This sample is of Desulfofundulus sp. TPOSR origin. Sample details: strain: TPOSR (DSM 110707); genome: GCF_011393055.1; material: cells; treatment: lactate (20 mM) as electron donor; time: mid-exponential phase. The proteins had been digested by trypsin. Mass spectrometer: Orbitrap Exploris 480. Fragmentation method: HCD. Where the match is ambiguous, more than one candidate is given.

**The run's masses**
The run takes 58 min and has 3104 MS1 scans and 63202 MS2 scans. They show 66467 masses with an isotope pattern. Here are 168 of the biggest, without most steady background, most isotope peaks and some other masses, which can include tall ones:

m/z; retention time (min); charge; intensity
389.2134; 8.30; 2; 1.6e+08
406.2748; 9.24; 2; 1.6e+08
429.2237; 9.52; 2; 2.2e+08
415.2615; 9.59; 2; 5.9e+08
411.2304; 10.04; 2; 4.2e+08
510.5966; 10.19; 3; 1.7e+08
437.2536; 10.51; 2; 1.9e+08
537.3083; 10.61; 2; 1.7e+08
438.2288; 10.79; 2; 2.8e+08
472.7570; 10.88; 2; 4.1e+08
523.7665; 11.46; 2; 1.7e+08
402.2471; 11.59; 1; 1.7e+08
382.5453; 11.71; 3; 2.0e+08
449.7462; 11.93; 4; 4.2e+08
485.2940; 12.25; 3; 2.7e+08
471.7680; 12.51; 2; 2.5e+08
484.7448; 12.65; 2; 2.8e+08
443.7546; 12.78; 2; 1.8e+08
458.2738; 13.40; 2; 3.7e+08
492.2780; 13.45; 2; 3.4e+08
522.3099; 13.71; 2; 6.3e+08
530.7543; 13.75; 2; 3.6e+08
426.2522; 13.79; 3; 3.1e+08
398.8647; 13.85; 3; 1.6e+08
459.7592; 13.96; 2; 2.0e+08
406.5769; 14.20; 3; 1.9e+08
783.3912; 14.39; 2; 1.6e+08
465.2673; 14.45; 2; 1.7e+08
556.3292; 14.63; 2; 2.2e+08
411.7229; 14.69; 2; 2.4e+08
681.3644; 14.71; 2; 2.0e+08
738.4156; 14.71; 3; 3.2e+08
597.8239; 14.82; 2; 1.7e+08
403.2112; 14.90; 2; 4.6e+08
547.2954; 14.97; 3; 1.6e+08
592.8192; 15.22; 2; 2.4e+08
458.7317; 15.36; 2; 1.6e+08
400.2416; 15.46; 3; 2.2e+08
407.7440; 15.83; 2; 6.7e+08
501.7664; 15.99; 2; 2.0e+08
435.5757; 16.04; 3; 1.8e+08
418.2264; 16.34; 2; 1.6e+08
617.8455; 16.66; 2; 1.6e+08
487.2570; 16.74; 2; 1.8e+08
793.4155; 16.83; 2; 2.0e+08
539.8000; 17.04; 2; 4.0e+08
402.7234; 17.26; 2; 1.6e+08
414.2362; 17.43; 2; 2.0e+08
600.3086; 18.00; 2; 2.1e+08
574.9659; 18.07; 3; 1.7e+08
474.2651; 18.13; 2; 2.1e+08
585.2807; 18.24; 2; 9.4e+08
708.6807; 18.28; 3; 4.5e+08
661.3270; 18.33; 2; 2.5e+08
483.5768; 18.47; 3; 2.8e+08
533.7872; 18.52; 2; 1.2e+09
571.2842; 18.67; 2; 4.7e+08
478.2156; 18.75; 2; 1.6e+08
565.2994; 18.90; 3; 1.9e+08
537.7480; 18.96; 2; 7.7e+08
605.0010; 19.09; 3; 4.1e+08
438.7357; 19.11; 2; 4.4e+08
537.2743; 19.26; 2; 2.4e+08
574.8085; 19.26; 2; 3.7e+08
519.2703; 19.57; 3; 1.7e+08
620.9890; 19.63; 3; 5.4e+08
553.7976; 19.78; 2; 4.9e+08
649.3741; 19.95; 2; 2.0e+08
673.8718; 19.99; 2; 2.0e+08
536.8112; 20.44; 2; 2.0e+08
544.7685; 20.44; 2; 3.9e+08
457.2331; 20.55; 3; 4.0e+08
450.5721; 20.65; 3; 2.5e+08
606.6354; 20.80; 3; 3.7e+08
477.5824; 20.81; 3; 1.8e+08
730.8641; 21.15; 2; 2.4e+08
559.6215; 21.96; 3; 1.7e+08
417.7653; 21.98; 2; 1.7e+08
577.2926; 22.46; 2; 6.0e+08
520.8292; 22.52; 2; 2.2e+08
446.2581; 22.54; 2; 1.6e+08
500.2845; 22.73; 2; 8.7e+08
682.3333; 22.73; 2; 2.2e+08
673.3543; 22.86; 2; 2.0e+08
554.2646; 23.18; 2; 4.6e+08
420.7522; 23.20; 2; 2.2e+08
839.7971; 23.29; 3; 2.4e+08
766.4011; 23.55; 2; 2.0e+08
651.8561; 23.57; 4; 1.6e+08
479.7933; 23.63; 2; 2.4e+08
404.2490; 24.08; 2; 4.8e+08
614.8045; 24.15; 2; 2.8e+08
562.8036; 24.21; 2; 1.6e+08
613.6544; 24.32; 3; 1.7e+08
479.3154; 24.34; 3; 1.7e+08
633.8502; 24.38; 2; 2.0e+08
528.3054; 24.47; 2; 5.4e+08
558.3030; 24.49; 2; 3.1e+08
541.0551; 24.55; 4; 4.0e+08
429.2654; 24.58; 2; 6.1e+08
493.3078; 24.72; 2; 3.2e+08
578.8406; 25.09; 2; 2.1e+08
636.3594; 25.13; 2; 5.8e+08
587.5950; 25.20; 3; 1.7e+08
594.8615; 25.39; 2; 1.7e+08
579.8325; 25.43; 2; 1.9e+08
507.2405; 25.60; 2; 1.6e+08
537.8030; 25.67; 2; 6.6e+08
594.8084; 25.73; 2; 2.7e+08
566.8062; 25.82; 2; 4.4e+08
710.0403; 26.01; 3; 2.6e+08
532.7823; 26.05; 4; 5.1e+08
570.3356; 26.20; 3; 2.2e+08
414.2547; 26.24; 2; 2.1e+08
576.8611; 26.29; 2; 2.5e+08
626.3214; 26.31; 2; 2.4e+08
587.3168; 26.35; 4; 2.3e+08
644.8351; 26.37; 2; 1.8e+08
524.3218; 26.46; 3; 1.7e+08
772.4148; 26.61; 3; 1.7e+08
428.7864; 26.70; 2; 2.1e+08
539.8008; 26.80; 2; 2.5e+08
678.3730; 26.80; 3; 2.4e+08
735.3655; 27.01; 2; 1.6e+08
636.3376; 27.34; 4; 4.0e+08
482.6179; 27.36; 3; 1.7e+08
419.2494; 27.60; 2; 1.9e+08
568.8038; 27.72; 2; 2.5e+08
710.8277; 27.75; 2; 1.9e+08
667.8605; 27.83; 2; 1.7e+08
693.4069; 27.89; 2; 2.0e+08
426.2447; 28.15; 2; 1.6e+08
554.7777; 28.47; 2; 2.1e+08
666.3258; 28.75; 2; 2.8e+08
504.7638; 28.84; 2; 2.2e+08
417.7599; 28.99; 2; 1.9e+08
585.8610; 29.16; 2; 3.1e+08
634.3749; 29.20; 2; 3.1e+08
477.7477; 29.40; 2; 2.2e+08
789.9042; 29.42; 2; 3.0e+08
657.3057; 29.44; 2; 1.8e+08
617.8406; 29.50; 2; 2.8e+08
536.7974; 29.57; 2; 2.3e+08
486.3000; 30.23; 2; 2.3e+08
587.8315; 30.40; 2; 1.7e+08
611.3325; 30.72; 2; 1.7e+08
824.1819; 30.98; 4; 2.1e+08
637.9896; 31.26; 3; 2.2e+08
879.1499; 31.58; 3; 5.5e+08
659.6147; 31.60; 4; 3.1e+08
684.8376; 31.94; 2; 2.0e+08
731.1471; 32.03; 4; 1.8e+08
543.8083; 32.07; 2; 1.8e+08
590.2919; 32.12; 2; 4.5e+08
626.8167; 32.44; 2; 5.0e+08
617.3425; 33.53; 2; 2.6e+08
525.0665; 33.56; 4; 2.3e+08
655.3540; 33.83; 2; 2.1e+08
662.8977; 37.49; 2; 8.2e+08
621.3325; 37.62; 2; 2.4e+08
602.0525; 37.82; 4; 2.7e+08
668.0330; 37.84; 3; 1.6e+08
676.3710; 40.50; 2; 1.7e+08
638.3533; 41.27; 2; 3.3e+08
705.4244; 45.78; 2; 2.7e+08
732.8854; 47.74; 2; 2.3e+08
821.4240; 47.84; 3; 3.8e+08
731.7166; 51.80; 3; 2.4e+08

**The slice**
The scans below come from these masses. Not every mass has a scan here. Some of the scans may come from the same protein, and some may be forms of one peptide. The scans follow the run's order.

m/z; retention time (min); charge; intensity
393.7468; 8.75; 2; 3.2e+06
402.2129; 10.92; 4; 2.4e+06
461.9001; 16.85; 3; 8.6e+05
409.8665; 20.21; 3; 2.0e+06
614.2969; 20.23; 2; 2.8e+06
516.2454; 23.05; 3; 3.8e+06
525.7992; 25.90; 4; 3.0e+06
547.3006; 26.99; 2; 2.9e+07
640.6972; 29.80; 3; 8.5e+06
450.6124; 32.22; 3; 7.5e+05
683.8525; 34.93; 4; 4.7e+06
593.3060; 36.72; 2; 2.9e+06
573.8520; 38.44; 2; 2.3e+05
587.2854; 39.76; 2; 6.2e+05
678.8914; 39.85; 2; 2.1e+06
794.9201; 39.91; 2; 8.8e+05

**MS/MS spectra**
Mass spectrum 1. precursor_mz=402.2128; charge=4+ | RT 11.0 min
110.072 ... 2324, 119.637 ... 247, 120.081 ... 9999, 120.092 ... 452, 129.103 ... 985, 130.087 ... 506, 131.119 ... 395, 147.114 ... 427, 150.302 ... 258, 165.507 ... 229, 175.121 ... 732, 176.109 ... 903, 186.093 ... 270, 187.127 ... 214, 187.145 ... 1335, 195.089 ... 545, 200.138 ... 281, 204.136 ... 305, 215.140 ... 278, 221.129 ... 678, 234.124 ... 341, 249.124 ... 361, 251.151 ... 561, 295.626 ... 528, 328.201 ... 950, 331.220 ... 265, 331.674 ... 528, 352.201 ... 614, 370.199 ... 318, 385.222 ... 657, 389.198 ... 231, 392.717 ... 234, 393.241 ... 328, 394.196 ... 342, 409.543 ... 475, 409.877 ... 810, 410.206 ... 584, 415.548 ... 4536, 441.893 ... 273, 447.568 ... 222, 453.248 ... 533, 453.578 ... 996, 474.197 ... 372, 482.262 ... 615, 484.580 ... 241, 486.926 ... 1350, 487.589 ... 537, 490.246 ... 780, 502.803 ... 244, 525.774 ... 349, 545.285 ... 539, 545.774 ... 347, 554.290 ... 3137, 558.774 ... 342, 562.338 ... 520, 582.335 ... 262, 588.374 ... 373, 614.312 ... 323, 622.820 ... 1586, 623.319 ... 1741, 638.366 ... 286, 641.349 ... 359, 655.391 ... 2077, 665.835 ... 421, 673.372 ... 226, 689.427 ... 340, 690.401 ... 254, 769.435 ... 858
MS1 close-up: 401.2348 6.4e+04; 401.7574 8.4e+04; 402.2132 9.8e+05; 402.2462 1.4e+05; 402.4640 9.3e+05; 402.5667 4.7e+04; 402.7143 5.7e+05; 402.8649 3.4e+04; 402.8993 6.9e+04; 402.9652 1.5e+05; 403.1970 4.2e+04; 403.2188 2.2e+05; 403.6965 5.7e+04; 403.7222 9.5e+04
Peak annotations: imm(F) at 120.081 | y12^3 at 415.548 | y11^2 at 554.290 | imm(H) at 110.072 | y6 at 655.391 | y12^2+i at 623.319 | y12^2 at 622.820 | y14^3 at 486.926 | TL-CO internal at 187.145 | y1-H2O at 129.103 | y6^2 at 328.201 | y7 at 769.435 | a2 at 221.129 | y7^2 at 385.222 | y9^2 at 482.262 | TLH internal at 352.201 | LH internal at 251.151 | HG internal at 195.089 | y11-H2O^2 at 545.285 | y13^3 at 453.248 | y1-NH3 at 130.087 | y1 at 147.114 | b2 at 249.124 | y10^2 at 525.774 | y11-NH3^2 at 545.774 | y12-NH3^2 at 614.312 | y2 at 204.136 | y6-NH3 at 638.366 | TL internal at 215.140
Top hit: FTLHGSGHNPRPTGK, 99%

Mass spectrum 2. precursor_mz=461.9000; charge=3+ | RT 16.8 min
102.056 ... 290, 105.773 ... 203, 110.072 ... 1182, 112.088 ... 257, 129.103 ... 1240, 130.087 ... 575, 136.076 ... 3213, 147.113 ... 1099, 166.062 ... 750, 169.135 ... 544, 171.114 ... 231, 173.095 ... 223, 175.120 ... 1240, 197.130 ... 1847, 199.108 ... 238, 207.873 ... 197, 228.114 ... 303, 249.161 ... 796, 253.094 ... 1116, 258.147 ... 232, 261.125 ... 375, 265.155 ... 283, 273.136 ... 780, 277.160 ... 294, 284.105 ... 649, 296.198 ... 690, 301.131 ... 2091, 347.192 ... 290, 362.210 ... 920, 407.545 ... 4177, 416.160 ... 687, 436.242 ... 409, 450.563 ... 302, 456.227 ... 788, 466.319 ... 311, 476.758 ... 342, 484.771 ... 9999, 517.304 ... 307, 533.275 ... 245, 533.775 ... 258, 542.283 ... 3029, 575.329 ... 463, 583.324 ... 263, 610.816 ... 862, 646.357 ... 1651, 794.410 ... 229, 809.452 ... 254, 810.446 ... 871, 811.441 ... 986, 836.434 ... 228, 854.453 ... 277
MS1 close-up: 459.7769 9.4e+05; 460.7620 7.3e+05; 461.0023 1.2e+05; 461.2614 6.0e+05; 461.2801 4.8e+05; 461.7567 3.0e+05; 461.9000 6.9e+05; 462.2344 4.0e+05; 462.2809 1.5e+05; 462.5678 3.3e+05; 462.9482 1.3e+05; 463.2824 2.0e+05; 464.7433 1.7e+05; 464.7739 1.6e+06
Peak annotations: y7^2 at 484.771 | y9^3 at 407.545 | imm(Y) at 136.076 | y8^2 at 542.283 | b2 at 301.131 | y1 at 175.120 | imm(H) at 110.072 | HD internal at 253.094 | y9^2 at 610.816 | precursor-NH3^3 at 456.227 | a2 at 273.136 | b3 at 416.160 | y6^2 at 436.242 | PY internal at 261.125 | y6-NH3 at 854.453 | y8-NH3^2 at 533.775 | imm(R-NH3) at 112.088 | y8-H2O^2 at 533.275
Top hit: YHDPYYLTRR, 99%

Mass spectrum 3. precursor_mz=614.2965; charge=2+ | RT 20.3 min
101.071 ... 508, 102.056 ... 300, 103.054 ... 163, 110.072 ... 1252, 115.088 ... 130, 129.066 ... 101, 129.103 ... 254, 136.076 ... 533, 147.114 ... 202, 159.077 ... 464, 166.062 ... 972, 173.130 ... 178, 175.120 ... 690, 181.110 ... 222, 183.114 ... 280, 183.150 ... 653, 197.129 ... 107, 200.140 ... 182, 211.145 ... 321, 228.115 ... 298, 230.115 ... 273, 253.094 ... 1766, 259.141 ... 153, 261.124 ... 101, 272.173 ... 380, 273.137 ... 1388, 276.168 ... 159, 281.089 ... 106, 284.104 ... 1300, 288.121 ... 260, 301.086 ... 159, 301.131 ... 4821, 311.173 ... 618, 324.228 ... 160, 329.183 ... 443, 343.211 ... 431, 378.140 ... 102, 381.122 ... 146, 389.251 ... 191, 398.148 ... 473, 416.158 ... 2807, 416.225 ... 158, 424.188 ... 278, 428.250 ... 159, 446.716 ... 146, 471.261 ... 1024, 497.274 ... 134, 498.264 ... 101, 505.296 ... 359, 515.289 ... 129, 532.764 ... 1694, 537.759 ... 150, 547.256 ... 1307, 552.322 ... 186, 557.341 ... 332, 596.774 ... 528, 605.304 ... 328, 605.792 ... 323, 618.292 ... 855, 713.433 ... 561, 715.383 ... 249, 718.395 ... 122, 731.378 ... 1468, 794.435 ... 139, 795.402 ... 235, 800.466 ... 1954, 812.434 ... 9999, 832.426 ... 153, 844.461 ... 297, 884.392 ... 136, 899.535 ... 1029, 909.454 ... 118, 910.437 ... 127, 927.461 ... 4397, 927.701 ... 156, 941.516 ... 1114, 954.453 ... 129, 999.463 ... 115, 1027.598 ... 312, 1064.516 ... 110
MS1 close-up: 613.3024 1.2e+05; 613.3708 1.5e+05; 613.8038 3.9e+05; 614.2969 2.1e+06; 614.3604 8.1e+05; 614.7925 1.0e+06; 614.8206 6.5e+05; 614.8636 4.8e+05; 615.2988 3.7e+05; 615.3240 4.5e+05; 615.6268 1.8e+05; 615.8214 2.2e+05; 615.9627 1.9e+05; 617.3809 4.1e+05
Relative to scan 2, the neutral mass is about 156.10 Da lighter. The peaks in common include scan 2's b2, b3 and y1. Moved by the same mass, divided by the ion's charge: scan 2's y9^2 to 532.764 (y8^2 here).
Peak annotations: y6 at 812.434 | b2 at 301.131 | y7 at 927.461 | b3 at 416.158 | HD internal at 253.094 | y8^2 at 532.764 | a2 at 273.137 | imm(H) at 110.072 | y1 at 175.120 | imm(Y) at 136.076 | b3-H2O at 398.148 | PYY internal at 424.188 | y5 at 715.383 | y6-NH3 at 795.402 | y3 at 389.251 | y4 at 552.322 | y2 at 276.168 | y2-NH3 at 259.141 | y7-NH3 at 910.437 | y7-H2O at 909.454 | y8 at 1064.516 | PY internal at 261.124
Top hit: YHDPYYLTR, 99%
Likely also present: VTQVSVGPAITR, 2+, precursor 614.36. Ions: b3 at 329.183 | b4 at 428.250 | y5 at 557.341 | y7 at 713.433 | y8 at 800.466 | y9 at 899.535 | y10 at 1027.598

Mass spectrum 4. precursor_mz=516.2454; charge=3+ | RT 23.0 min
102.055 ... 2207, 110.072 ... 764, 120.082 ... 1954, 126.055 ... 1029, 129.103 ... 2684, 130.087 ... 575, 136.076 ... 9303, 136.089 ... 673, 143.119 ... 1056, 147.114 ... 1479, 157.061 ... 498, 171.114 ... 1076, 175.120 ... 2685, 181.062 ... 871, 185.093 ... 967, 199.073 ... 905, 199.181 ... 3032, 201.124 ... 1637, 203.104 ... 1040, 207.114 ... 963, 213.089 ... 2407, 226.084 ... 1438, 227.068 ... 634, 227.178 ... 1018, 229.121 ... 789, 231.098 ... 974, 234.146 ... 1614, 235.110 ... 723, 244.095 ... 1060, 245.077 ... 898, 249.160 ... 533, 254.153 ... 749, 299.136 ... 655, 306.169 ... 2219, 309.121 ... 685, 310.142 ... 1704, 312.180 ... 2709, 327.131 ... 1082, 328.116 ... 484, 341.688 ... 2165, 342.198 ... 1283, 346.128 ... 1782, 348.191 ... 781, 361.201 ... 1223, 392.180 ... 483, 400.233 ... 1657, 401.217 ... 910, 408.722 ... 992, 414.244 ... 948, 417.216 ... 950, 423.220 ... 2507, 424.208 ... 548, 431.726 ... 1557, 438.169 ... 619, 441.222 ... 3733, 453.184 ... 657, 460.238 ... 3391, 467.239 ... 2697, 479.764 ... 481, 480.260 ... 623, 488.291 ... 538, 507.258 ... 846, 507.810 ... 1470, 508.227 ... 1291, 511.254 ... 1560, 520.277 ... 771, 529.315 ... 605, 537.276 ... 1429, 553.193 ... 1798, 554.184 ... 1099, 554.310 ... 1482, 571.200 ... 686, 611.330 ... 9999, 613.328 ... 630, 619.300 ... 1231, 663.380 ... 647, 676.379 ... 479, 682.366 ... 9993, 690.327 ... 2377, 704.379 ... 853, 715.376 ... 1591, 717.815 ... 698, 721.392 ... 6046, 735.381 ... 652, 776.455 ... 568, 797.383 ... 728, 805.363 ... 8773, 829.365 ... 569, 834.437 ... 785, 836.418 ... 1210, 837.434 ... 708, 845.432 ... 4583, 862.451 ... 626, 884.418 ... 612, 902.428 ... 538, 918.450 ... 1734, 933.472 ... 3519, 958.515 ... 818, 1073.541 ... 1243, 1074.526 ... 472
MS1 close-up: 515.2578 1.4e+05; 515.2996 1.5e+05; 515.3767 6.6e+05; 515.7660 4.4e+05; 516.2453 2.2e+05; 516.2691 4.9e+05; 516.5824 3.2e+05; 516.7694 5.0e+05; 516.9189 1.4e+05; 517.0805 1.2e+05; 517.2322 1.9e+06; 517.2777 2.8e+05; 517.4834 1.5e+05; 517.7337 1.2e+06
Peak annotations: y5 at 611.330 | y6 at 682.366 | imm(Y) at 136.076 | y7 at 845.432 | y3 at 441.222 | y2 at 312.180 | y1 at 175.120 | y7^2 at 423.220 | y5^2 at 306.169 | a1 at 102.055 | y6^2 at 341.688 | TED internal at 346.128 | y4 at 554.310 | b2-H2O at 226.084 | y9^2 at 537.276 | y9 at 1073.541 | b3-H2O at 327.131 | b2 at 244.095 | y8 at 958.515 | LYA internal at 348.191 | imm(H) at 110.072 | b5-H2O at 571.200 | b2-NH3 at 227.068 | b3-NH3 at 328.116 | y8^2 at 479.764
Top hit: ENTEDLYAGIEHR, 99%

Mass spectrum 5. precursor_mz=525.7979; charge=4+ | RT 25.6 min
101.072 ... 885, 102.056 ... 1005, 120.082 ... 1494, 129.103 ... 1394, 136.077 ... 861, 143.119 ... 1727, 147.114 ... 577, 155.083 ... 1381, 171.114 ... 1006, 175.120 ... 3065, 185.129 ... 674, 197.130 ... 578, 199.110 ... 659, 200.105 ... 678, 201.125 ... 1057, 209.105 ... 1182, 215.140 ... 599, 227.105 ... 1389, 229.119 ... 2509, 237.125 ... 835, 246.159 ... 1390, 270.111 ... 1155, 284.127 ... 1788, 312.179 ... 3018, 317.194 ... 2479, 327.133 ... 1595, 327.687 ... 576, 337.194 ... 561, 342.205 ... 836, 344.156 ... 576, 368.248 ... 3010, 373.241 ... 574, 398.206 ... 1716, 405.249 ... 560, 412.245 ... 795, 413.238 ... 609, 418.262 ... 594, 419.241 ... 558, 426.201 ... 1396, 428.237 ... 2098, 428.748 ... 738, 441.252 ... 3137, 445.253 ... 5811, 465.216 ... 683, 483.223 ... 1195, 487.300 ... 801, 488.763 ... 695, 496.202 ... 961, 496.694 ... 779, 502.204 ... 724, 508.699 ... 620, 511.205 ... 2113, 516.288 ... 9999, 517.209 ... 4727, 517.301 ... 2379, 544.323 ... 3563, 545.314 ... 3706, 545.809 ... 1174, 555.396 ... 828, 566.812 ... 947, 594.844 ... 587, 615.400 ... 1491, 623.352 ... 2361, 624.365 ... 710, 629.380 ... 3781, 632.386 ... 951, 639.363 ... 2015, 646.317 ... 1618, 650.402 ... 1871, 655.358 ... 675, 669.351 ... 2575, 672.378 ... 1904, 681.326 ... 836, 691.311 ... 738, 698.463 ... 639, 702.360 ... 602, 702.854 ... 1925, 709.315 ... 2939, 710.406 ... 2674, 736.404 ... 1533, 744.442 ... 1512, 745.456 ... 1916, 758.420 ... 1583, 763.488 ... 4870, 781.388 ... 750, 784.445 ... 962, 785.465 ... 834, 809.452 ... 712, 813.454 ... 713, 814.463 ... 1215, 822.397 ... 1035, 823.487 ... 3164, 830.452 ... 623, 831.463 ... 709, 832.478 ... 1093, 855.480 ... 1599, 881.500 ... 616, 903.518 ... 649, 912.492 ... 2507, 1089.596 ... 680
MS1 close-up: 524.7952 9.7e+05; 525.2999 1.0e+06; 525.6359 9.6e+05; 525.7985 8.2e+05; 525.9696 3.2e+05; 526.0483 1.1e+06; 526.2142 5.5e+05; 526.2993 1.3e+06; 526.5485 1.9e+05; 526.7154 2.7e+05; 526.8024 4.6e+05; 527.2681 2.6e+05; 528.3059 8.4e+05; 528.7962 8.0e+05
Peak annotations: y5 at 516.288 | y4 at 445.253 | b7 at 763.488 | y6 at 629.380 | b11^2 at 545.314 | y1 at 175.120 | y14^2 at 669.351 | y9 at 912.492 | y3 at 317.194 | b13^2 at 623.352 | y8^2 at 428.237 | b6 at 650.402 | GPE internal at 284.127 | y8 at 855.480 | PGDG internal at 327.133 | y7 at 758.420 | b15^2 at 736.404 | PGDGV internal at 426.201 | y2 at 246.159 | PGDGVG internal at 483.223 | b2 at 209.105 | PGD internal at 270.111 | imm(E) at 102.056 | b16-NH3^2 at 784.445 | b6-H2O at 632.386 | imm(Q) at 101.072 | b11 at 1089.596 | b4-H2O at 418.262 | b12^2 at 594.844 | b7-H2O^2 at 373.241 | b3 at 337.194 | b4-NH3 at 419.241
Top hit: AHKVTLIPGDGVGPEIAQAAR, 99%

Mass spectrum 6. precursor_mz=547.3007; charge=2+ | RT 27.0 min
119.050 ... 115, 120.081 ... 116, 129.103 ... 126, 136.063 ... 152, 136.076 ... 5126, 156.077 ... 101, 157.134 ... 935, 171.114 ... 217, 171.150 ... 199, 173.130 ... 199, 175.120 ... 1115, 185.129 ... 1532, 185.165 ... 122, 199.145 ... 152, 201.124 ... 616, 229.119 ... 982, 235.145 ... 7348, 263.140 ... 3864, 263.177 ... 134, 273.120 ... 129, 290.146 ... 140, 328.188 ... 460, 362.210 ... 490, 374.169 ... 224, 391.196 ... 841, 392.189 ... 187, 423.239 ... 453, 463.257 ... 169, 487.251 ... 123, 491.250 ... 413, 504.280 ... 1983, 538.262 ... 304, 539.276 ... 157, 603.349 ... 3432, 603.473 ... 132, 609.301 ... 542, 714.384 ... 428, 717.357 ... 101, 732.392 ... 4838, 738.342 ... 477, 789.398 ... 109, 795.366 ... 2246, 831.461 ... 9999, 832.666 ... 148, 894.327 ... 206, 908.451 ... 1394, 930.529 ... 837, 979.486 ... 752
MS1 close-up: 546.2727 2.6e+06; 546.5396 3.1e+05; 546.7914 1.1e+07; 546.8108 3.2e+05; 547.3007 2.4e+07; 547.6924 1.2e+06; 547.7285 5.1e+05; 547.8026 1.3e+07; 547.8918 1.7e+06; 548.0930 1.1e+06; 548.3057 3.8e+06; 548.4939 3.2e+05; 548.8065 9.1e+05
Peak annotations: y7 at 831.461 | a2 at 235.145 | imm(Y) at 136.076 | y6 at 732.392 | b2 at 263.140 | y5 at 603.349 | y4 at 504.280 | y1 at 175.120 | VE internal at 229.119 | y3 at 391.196 | y8 at 930.529 | VE-CO internal at 201.124 | b3 at 362.210 | VVE internal at 328.188 | y6-H2O at 714.384 | b4 at 491.250 | y3-NH3 at 374.169 | VV-CO internal at 171.150 | a4 at 463.257 | VV internal at 199.145 | y2 at 290.146 | y2-NH3 at 273.120 | y4-NH3 at 487.251
Top hit: YVVEVLTDR, 99%
Likely also present: IALGEADFTR, 2+, precursor 546.79. Ions: b2 at 185.129 | y3 at 423.239 | y4 at 538.262 | y5 at 609.301 | y6 at 738.342 | y7 at 795.366 | y8 at 908.451 | y9 at 979.486

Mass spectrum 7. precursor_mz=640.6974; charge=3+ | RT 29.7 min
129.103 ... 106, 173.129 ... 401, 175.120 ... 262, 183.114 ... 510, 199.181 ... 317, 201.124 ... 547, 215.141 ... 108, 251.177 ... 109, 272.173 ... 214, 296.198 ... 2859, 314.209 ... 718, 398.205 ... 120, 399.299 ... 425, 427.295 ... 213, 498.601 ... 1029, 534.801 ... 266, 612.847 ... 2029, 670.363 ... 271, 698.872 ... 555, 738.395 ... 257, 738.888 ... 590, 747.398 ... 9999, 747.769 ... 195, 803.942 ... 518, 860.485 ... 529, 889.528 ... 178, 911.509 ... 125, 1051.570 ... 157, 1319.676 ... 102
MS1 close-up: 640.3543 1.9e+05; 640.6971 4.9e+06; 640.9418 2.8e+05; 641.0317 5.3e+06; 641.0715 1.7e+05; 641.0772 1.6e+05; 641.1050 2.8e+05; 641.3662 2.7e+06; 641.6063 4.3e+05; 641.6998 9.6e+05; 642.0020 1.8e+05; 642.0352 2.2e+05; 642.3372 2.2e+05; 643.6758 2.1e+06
Peak annotations: y15^2 at 747.398 | b3-H2O at 296.198 | y12^2 at 612.847 | b3 at 314.209 | y15-NH3^2 at 738.888 | y14^2 at 698.872 | b2 at 201.124 | y17^2 at 860.485 | y16^2 at 803.942 | b2-H2O at 183.114 | a4 at 399.299 | a2 at 173.129 | y13^2 at 670.363 | y10^2 at 534.801 | y1 at 175.120 | y15-H2O^2 at 738.395 | b4 at 427.295 | y10-NH3 at 1051.570 | TL internal at 215.141
Top hit: VTLIPGDGVGPEIAQAARR, 90%

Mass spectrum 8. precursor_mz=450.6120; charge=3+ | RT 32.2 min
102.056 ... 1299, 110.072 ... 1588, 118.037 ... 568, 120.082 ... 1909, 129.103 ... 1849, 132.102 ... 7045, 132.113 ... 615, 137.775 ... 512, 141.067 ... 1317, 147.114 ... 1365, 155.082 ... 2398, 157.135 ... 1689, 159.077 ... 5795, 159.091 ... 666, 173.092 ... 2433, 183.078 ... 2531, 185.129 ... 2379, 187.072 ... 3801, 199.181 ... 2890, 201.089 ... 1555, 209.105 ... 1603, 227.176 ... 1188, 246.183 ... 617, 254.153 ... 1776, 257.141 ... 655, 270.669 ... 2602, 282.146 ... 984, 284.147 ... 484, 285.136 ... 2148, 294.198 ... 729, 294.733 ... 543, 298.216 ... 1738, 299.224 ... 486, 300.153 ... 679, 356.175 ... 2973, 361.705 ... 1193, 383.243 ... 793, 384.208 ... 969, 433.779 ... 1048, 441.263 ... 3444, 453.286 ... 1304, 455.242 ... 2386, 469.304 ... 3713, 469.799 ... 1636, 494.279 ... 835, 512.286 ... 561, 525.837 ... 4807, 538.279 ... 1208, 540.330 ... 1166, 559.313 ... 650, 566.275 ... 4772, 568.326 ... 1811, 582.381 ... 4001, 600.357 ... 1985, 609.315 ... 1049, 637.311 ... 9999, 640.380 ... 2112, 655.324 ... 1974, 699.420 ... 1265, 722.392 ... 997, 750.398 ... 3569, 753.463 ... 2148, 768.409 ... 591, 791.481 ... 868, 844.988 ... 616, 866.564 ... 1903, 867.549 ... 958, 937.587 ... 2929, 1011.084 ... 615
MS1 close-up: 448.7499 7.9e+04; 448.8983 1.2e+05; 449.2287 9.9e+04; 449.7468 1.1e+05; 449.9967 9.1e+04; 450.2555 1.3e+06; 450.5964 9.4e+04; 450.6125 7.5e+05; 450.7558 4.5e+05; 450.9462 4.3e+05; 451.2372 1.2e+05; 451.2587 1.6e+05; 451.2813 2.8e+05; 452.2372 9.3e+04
Peak annotations: a2 at 159.077 | y9^2 at 525.837 | y10^2 at 582.381 | b2 at 187.072 | y8 at 937.587 | y6 at 753.463 | y5 at 640.380 | y1-H2O at 129.103 | ALI internal at 298.216 | imm(H) at 110.072 | y1 at 147.114 | imm(E) at 102.056 | y7^2 at 433.779 | b3-H2O at 282.146 | y4-H2O at 494.279 | y3 at 383.243 | b3 at 300.153 | y2 at 246.183 | y4 at 512.286
Top hit: DALIALIKEHVK, 99%

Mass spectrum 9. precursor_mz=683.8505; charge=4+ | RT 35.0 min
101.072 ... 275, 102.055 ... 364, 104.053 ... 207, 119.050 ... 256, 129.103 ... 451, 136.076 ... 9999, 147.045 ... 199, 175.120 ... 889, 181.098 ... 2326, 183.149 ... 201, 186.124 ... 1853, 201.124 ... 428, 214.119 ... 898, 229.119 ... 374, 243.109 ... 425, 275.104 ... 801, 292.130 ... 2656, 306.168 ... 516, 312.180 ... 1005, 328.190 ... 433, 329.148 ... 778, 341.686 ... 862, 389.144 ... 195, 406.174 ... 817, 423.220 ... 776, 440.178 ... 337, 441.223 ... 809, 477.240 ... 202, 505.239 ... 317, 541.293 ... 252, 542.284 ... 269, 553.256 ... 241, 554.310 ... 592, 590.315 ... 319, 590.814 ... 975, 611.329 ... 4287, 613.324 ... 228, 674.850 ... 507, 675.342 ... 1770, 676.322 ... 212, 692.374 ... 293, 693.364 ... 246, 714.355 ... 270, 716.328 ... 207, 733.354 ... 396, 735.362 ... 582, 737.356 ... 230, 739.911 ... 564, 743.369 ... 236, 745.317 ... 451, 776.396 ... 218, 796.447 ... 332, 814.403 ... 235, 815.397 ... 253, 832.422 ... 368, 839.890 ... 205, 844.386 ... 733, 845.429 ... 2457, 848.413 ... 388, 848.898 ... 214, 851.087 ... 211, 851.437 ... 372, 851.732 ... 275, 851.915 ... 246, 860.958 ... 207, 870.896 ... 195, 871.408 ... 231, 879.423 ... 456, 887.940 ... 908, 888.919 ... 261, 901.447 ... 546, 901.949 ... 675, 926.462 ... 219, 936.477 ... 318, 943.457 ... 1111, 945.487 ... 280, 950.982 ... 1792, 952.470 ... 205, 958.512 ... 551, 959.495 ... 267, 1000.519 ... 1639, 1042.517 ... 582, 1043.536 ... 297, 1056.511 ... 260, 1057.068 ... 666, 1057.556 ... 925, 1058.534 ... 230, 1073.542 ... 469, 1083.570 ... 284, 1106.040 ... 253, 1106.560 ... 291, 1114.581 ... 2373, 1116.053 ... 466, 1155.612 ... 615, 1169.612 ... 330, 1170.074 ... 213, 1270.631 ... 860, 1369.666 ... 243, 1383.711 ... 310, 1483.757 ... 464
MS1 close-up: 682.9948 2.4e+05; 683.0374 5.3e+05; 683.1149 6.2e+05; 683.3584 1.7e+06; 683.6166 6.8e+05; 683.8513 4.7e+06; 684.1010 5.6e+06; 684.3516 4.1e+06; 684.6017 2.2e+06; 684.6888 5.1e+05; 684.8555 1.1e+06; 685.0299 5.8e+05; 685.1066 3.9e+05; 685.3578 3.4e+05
Compared with scan 4, this peptide measures about 1185.66 Da heavier. Shared peaks include scan 4's y4, y5, y5^2, y6^2, y7, y7^2, y8 and y9.
Peak annotations: imm(Y) at 136.076 | y5 at 611.329 | b2 at 292.130 | y7 at 845.429 | y19^2 at 1114.581 | NV-CO internal at 186.124 | y16^2 at 950.982 | y17^2 at 1000.519 | y2 at 312.180 | b15^2 at 887.940 | NV internal at 214.119 | y1 at 175.120 | y6^2 at 341.686 | b22-H2O^2 at 1270.631 | b3 at 406.174 | y3 at 441.223 | b2-NH3 at 275.104 | NVD internal at 329.148 | y7^2 at 423.220 | y15^2+i at 901.949 | y18^2 at 1057.068 | y4 at 554.310 | y8 at 958.512 | y15^2 at 901.447 | y5^2 at 306.168 | y9 at 1073.542 | b15-NH3^2 at 879.423 | VDL internal at 328.190 | DL-CO internal at 201.124 | QN internal at 243.109 | b6 at 733.354 | DL internal at 229.119 | b7 at 832.422 | imm(E) at 102.055 | b4 at 505.239 | imm(Q) at 101.072 | y9-NH3 at 1056.511 | b7-NH3 at 815.397 | y14^2 at 851.915 | b6-NH3 at 716.328 | b3-NH3 at 389.144
Top hit: YQNVDLVVVRENTEDLYAGIEHR, 99%

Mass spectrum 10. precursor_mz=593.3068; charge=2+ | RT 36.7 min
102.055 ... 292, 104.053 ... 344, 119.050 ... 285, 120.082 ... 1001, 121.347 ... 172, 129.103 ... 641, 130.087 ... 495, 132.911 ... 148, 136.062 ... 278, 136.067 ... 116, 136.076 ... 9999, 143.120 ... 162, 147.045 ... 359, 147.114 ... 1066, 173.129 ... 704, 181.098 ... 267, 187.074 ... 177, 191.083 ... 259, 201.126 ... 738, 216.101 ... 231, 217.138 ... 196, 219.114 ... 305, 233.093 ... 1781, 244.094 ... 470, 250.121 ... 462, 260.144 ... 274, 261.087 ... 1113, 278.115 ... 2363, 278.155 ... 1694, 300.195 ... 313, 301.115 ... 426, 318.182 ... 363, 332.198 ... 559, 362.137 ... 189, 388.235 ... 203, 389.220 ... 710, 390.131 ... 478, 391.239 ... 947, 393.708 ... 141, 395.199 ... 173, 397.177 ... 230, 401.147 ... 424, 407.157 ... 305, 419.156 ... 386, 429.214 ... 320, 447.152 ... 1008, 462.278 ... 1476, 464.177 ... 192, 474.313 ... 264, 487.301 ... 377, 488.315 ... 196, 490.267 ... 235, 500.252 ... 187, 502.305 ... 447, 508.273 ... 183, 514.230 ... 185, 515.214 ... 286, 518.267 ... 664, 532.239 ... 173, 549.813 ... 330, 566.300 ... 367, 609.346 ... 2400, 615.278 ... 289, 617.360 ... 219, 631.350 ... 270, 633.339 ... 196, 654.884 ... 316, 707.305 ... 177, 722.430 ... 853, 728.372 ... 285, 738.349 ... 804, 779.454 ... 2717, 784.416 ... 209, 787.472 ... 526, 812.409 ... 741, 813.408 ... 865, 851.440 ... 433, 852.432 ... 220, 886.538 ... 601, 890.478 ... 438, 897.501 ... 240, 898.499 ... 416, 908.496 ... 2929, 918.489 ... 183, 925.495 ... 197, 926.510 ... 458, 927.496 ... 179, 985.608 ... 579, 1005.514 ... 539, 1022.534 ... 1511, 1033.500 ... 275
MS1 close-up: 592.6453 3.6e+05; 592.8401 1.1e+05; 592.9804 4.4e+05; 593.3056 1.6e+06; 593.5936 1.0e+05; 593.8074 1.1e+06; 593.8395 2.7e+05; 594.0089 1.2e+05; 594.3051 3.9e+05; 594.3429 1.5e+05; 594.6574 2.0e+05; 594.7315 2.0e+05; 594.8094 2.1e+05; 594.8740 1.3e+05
Peak annotations: imm(Y) at 136.076 | y8 at 908.496 | y7 at 779.454 | y5 at 609.346 | b2 at 278.115 | y2 at 278.155 | y9 at 1022.534 | y4 at 462.278 | b2-NH3 at 261.087 | y1 at 147.114 | b4-NH3 at 447.152 | imm(F) at 120.082 | y3 at 391.239 | y6 at 722.430 | GLFA internal at 389.220 | y1-H2O at 129.103 | LFA internal at 332.198 | y9-NH3 at 1005.514 | y1-NH3 at 130.087 | b3-NH3 at 390.131 | NE internal at 244.094 | a2 at 250.121 | y8-H2O at 890.478 | NEG internal at 301.115 | GLF internal at 318.182 | imm(M) at 104.053 | FA internal at 219.114 | b3 at 407.157 | imm(E) at 102.055 | y2-H2O at 260.144 | NE-CO internal at 216.101 | b4 at 464.177 | EG internal at 187.074 | b6-NH3 at 707.305
Top hit: YNEGLFAIMK, 99%

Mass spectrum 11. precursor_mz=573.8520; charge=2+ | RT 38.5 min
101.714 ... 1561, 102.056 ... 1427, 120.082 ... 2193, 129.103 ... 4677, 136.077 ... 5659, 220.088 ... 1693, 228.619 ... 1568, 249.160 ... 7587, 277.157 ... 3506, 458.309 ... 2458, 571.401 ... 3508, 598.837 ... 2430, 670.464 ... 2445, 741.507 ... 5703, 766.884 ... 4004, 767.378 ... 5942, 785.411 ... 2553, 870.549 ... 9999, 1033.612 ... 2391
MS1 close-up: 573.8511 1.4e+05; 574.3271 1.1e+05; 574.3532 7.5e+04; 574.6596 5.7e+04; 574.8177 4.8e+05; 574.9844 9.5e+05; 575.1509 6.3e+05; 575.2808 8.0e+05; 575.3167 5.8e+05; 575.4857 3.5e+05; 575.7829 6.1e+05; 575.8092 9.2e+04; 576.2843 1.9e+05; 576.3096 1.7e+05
Peak annotations: y8 at 870.549 | a2 at 249.160 | y7 at 741.507 | imm(Y) at 136.077 | y5 at 571.401 | b2 at 277.157 | y4 at 458.309 | y6 at 670.464 | y9 at 1033.612 | imm(E) at 102.056
Top hit: IYEAVLAVLR, 99%

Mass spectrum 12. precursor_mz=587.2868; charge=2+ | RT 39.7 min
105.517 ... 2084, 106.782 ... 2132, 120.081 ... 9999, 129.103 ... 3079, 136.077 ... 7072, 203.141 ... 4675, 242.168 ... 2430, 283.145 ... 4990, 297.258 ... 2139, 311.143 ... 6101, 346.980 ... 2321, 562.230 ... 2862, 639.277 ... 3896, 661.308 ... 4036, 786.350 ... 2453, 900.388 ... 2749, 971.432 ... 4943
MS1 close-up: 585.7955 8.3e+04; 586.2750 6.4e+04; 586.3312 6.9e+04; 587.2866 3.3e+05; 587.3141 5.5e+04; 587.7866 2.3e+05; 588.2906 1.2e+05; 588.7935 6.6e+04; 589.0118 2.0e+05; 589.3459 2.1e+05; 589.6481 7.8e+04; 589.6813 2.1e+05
Peak annotations: imm(F) at 120.081 | imm(Y) at 136.077 | b2 at 311.143 | a2 at 283.145 | b8 at 971.432 | y2 at 203.141 | b5 at 639.277 | b7 at 900.388 | b6 at 786.350
Top hit: YFVDNFNAIA, 99%

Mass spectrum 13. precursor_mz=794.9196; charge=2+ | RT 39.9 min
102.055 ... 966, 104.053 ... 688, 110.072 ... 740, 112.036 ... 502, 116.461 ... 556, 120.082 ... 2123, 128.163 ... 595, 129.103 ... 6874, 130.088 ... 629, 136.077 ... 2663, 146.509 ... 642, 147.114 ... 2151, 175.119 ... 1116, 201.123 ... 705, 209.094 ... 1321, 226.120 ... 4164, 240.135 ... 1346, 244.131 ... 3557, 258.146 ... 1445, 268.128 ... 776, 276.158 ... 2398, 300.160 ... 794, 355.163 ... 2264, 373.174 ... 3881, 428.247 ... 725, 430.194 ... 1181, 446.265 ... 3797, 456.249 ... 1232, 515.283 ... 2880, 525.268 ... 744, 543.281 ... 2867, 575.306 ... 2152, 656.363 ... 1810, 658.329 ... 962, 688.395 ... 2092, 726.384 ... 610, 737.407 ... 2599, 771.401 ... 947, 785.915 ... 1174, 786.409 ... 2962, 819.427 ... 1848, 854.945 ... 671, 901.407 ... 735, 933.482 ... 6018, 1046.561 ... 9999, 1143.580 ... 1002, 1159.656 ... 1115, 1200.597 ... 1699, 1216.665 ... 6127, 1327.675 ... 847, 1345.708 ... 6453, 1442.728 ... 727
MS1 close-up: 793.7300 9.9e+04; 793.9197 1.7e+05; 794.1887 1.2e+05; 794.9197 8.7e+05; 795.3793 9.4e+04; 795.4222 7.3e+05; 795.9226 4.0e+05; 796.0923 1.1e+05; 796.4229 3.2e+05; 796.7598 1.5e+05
Peak annotations: no assignments
Top hit: no peptide assigned

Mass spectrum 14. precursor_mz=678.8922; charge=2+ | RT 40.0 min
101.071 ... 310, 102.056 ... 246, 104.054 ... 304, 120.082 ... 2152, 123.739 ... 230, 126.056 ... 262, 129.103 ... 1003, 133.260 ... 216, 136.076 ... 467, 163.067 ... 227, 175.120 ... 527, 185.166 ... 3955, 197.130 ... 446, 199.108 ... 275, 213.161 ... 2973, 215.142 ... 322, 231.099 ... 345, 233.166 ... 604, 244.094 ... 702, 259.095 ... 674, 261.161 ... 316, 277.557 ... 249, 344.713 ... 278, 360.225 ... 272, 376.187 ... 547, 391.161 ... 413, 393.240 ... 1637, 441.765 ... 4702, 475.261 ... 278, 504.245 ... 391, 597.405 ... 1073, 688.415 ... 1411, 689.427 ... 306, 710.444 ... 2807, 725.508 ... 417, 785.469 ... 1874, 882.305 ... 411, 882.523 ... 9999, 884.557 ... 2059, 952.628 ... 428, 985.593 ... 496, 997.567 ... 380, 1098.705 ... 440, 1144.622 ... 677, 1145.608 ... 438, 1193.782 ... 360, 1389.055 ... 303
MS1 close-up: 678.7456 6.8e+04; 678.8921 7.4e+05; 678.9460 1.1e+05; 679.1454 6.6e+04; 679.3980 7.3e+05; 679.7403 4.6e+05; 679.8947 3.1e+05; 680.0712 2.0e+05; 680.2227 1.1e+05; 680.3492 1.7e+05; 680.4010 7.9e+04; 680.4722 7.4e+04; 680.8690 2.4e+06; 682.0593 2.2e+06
Peak annotations: y8 at 882.523 | y8^2 at 441.765 | a2 at 185.166 | b2 at 213.161 | imm(F) at 120.082 | y7 at 785.469 | y7^2 at 393.240 | y6 at 688.415 | y10 at 1144.622 | IF-CO internal at 233.166 | IFD internal at 376.187 | y1 at 175.120 | IF internal at 261.161 | y6^2 at 344.713 | b4 at 475.261 | b3 at 360.225
Top hit: VIFDPPPGLFVR, 99%

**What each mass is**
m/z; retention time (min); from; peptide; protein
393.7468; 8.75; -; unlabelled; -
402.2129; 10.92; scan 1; FTLHGSGHNPRPTGK; 4Fe-4S dicluster domain-containing protein (A0A1M6DMA9)
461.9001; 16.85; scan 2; YHDPYYLTRR; 4Fe-4S dicluster domain-containing protein (A0A1M6DMA9)
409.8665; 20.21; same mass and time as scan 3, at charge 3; YHDPYYLTR; 4Fe-4S dicluster domain-containing protein (A0A1M6DMA9)
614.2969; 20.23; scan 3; YHDPYYLTR; 4Fe-4S dicluster domain-containing protein (A0A1M6DMA9)
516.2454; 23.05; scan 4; ENTEDLYAGIEHR; Isocitrate dehydrogenase (NAD+) (A0A1M6ISS6)
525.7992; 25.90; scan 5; AHKVTLIPGDGVGPEIAQAAR; Isocitrate dehydrogenase (NAD+) (A0A1M6ISS6)
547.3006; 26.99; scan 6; YVVEVLTDR; 4Fe-4S dicluster domain-containing protein (A0A1M6DMA9)
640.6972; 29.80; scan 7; VTLIPGDGVGPEIAQAARR; Isocitrate dehydrogenase (NAD+) (A0A1M6ISS6)
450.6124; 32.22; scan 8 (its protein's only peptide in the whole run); DALIALIKEHVK; Uncharacterized protein (A0A1M6MCK5) (rests on one peptide)
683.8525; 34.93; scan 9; YQNVDLVVVRENTEDLYAGIEHR; Isocitrate dehydrogenase (NAD+) (A0A1M6ISS6)
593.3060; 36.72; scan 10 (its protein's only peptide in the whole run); YNEGLFAIMK; TIGR02556 family CRISPR-associated protein (A0A6N7ITJ6) (rests on one peptide)
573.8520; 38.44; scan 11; IYEAVLAVLR; Isocitrate dehydrogenase (NAD+) (A0A1M6ISS6)
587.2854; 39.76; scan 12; YFVDNFNAIA; 4Fe-4S dicluster domain-containing protein (A0A1M6DMA9)
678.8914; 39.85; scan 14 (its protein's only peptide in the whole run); VIFDPPPGLFVR; DNA processing protein (A0A1M6EXR1) (rests on one peptide)
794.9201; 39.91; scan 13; unlabelled; -

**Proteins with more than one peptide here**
- Scans 1, 2, 3, 6 and 12: 5 peptides of 4Fe-4S dicluster domain-containing protein (SAMN02745219_00970, A0A1M6DMA9, Desulfofundulus thermosubterraneus). These scans cover residues 111-120, 163-171, 271-285 and 298-307 of its 341 residues.
- Scans 4, 5, 7, 9 and 11: 5 peptides of Isocitrate dehydrogenase (NAD+) (SAMN02745219_02406, A0A1M6ISS6, Desulfofundulus thermosubterraneus). These scans cover residues 2-23, 108-130 and 297-306 of its 334 residues.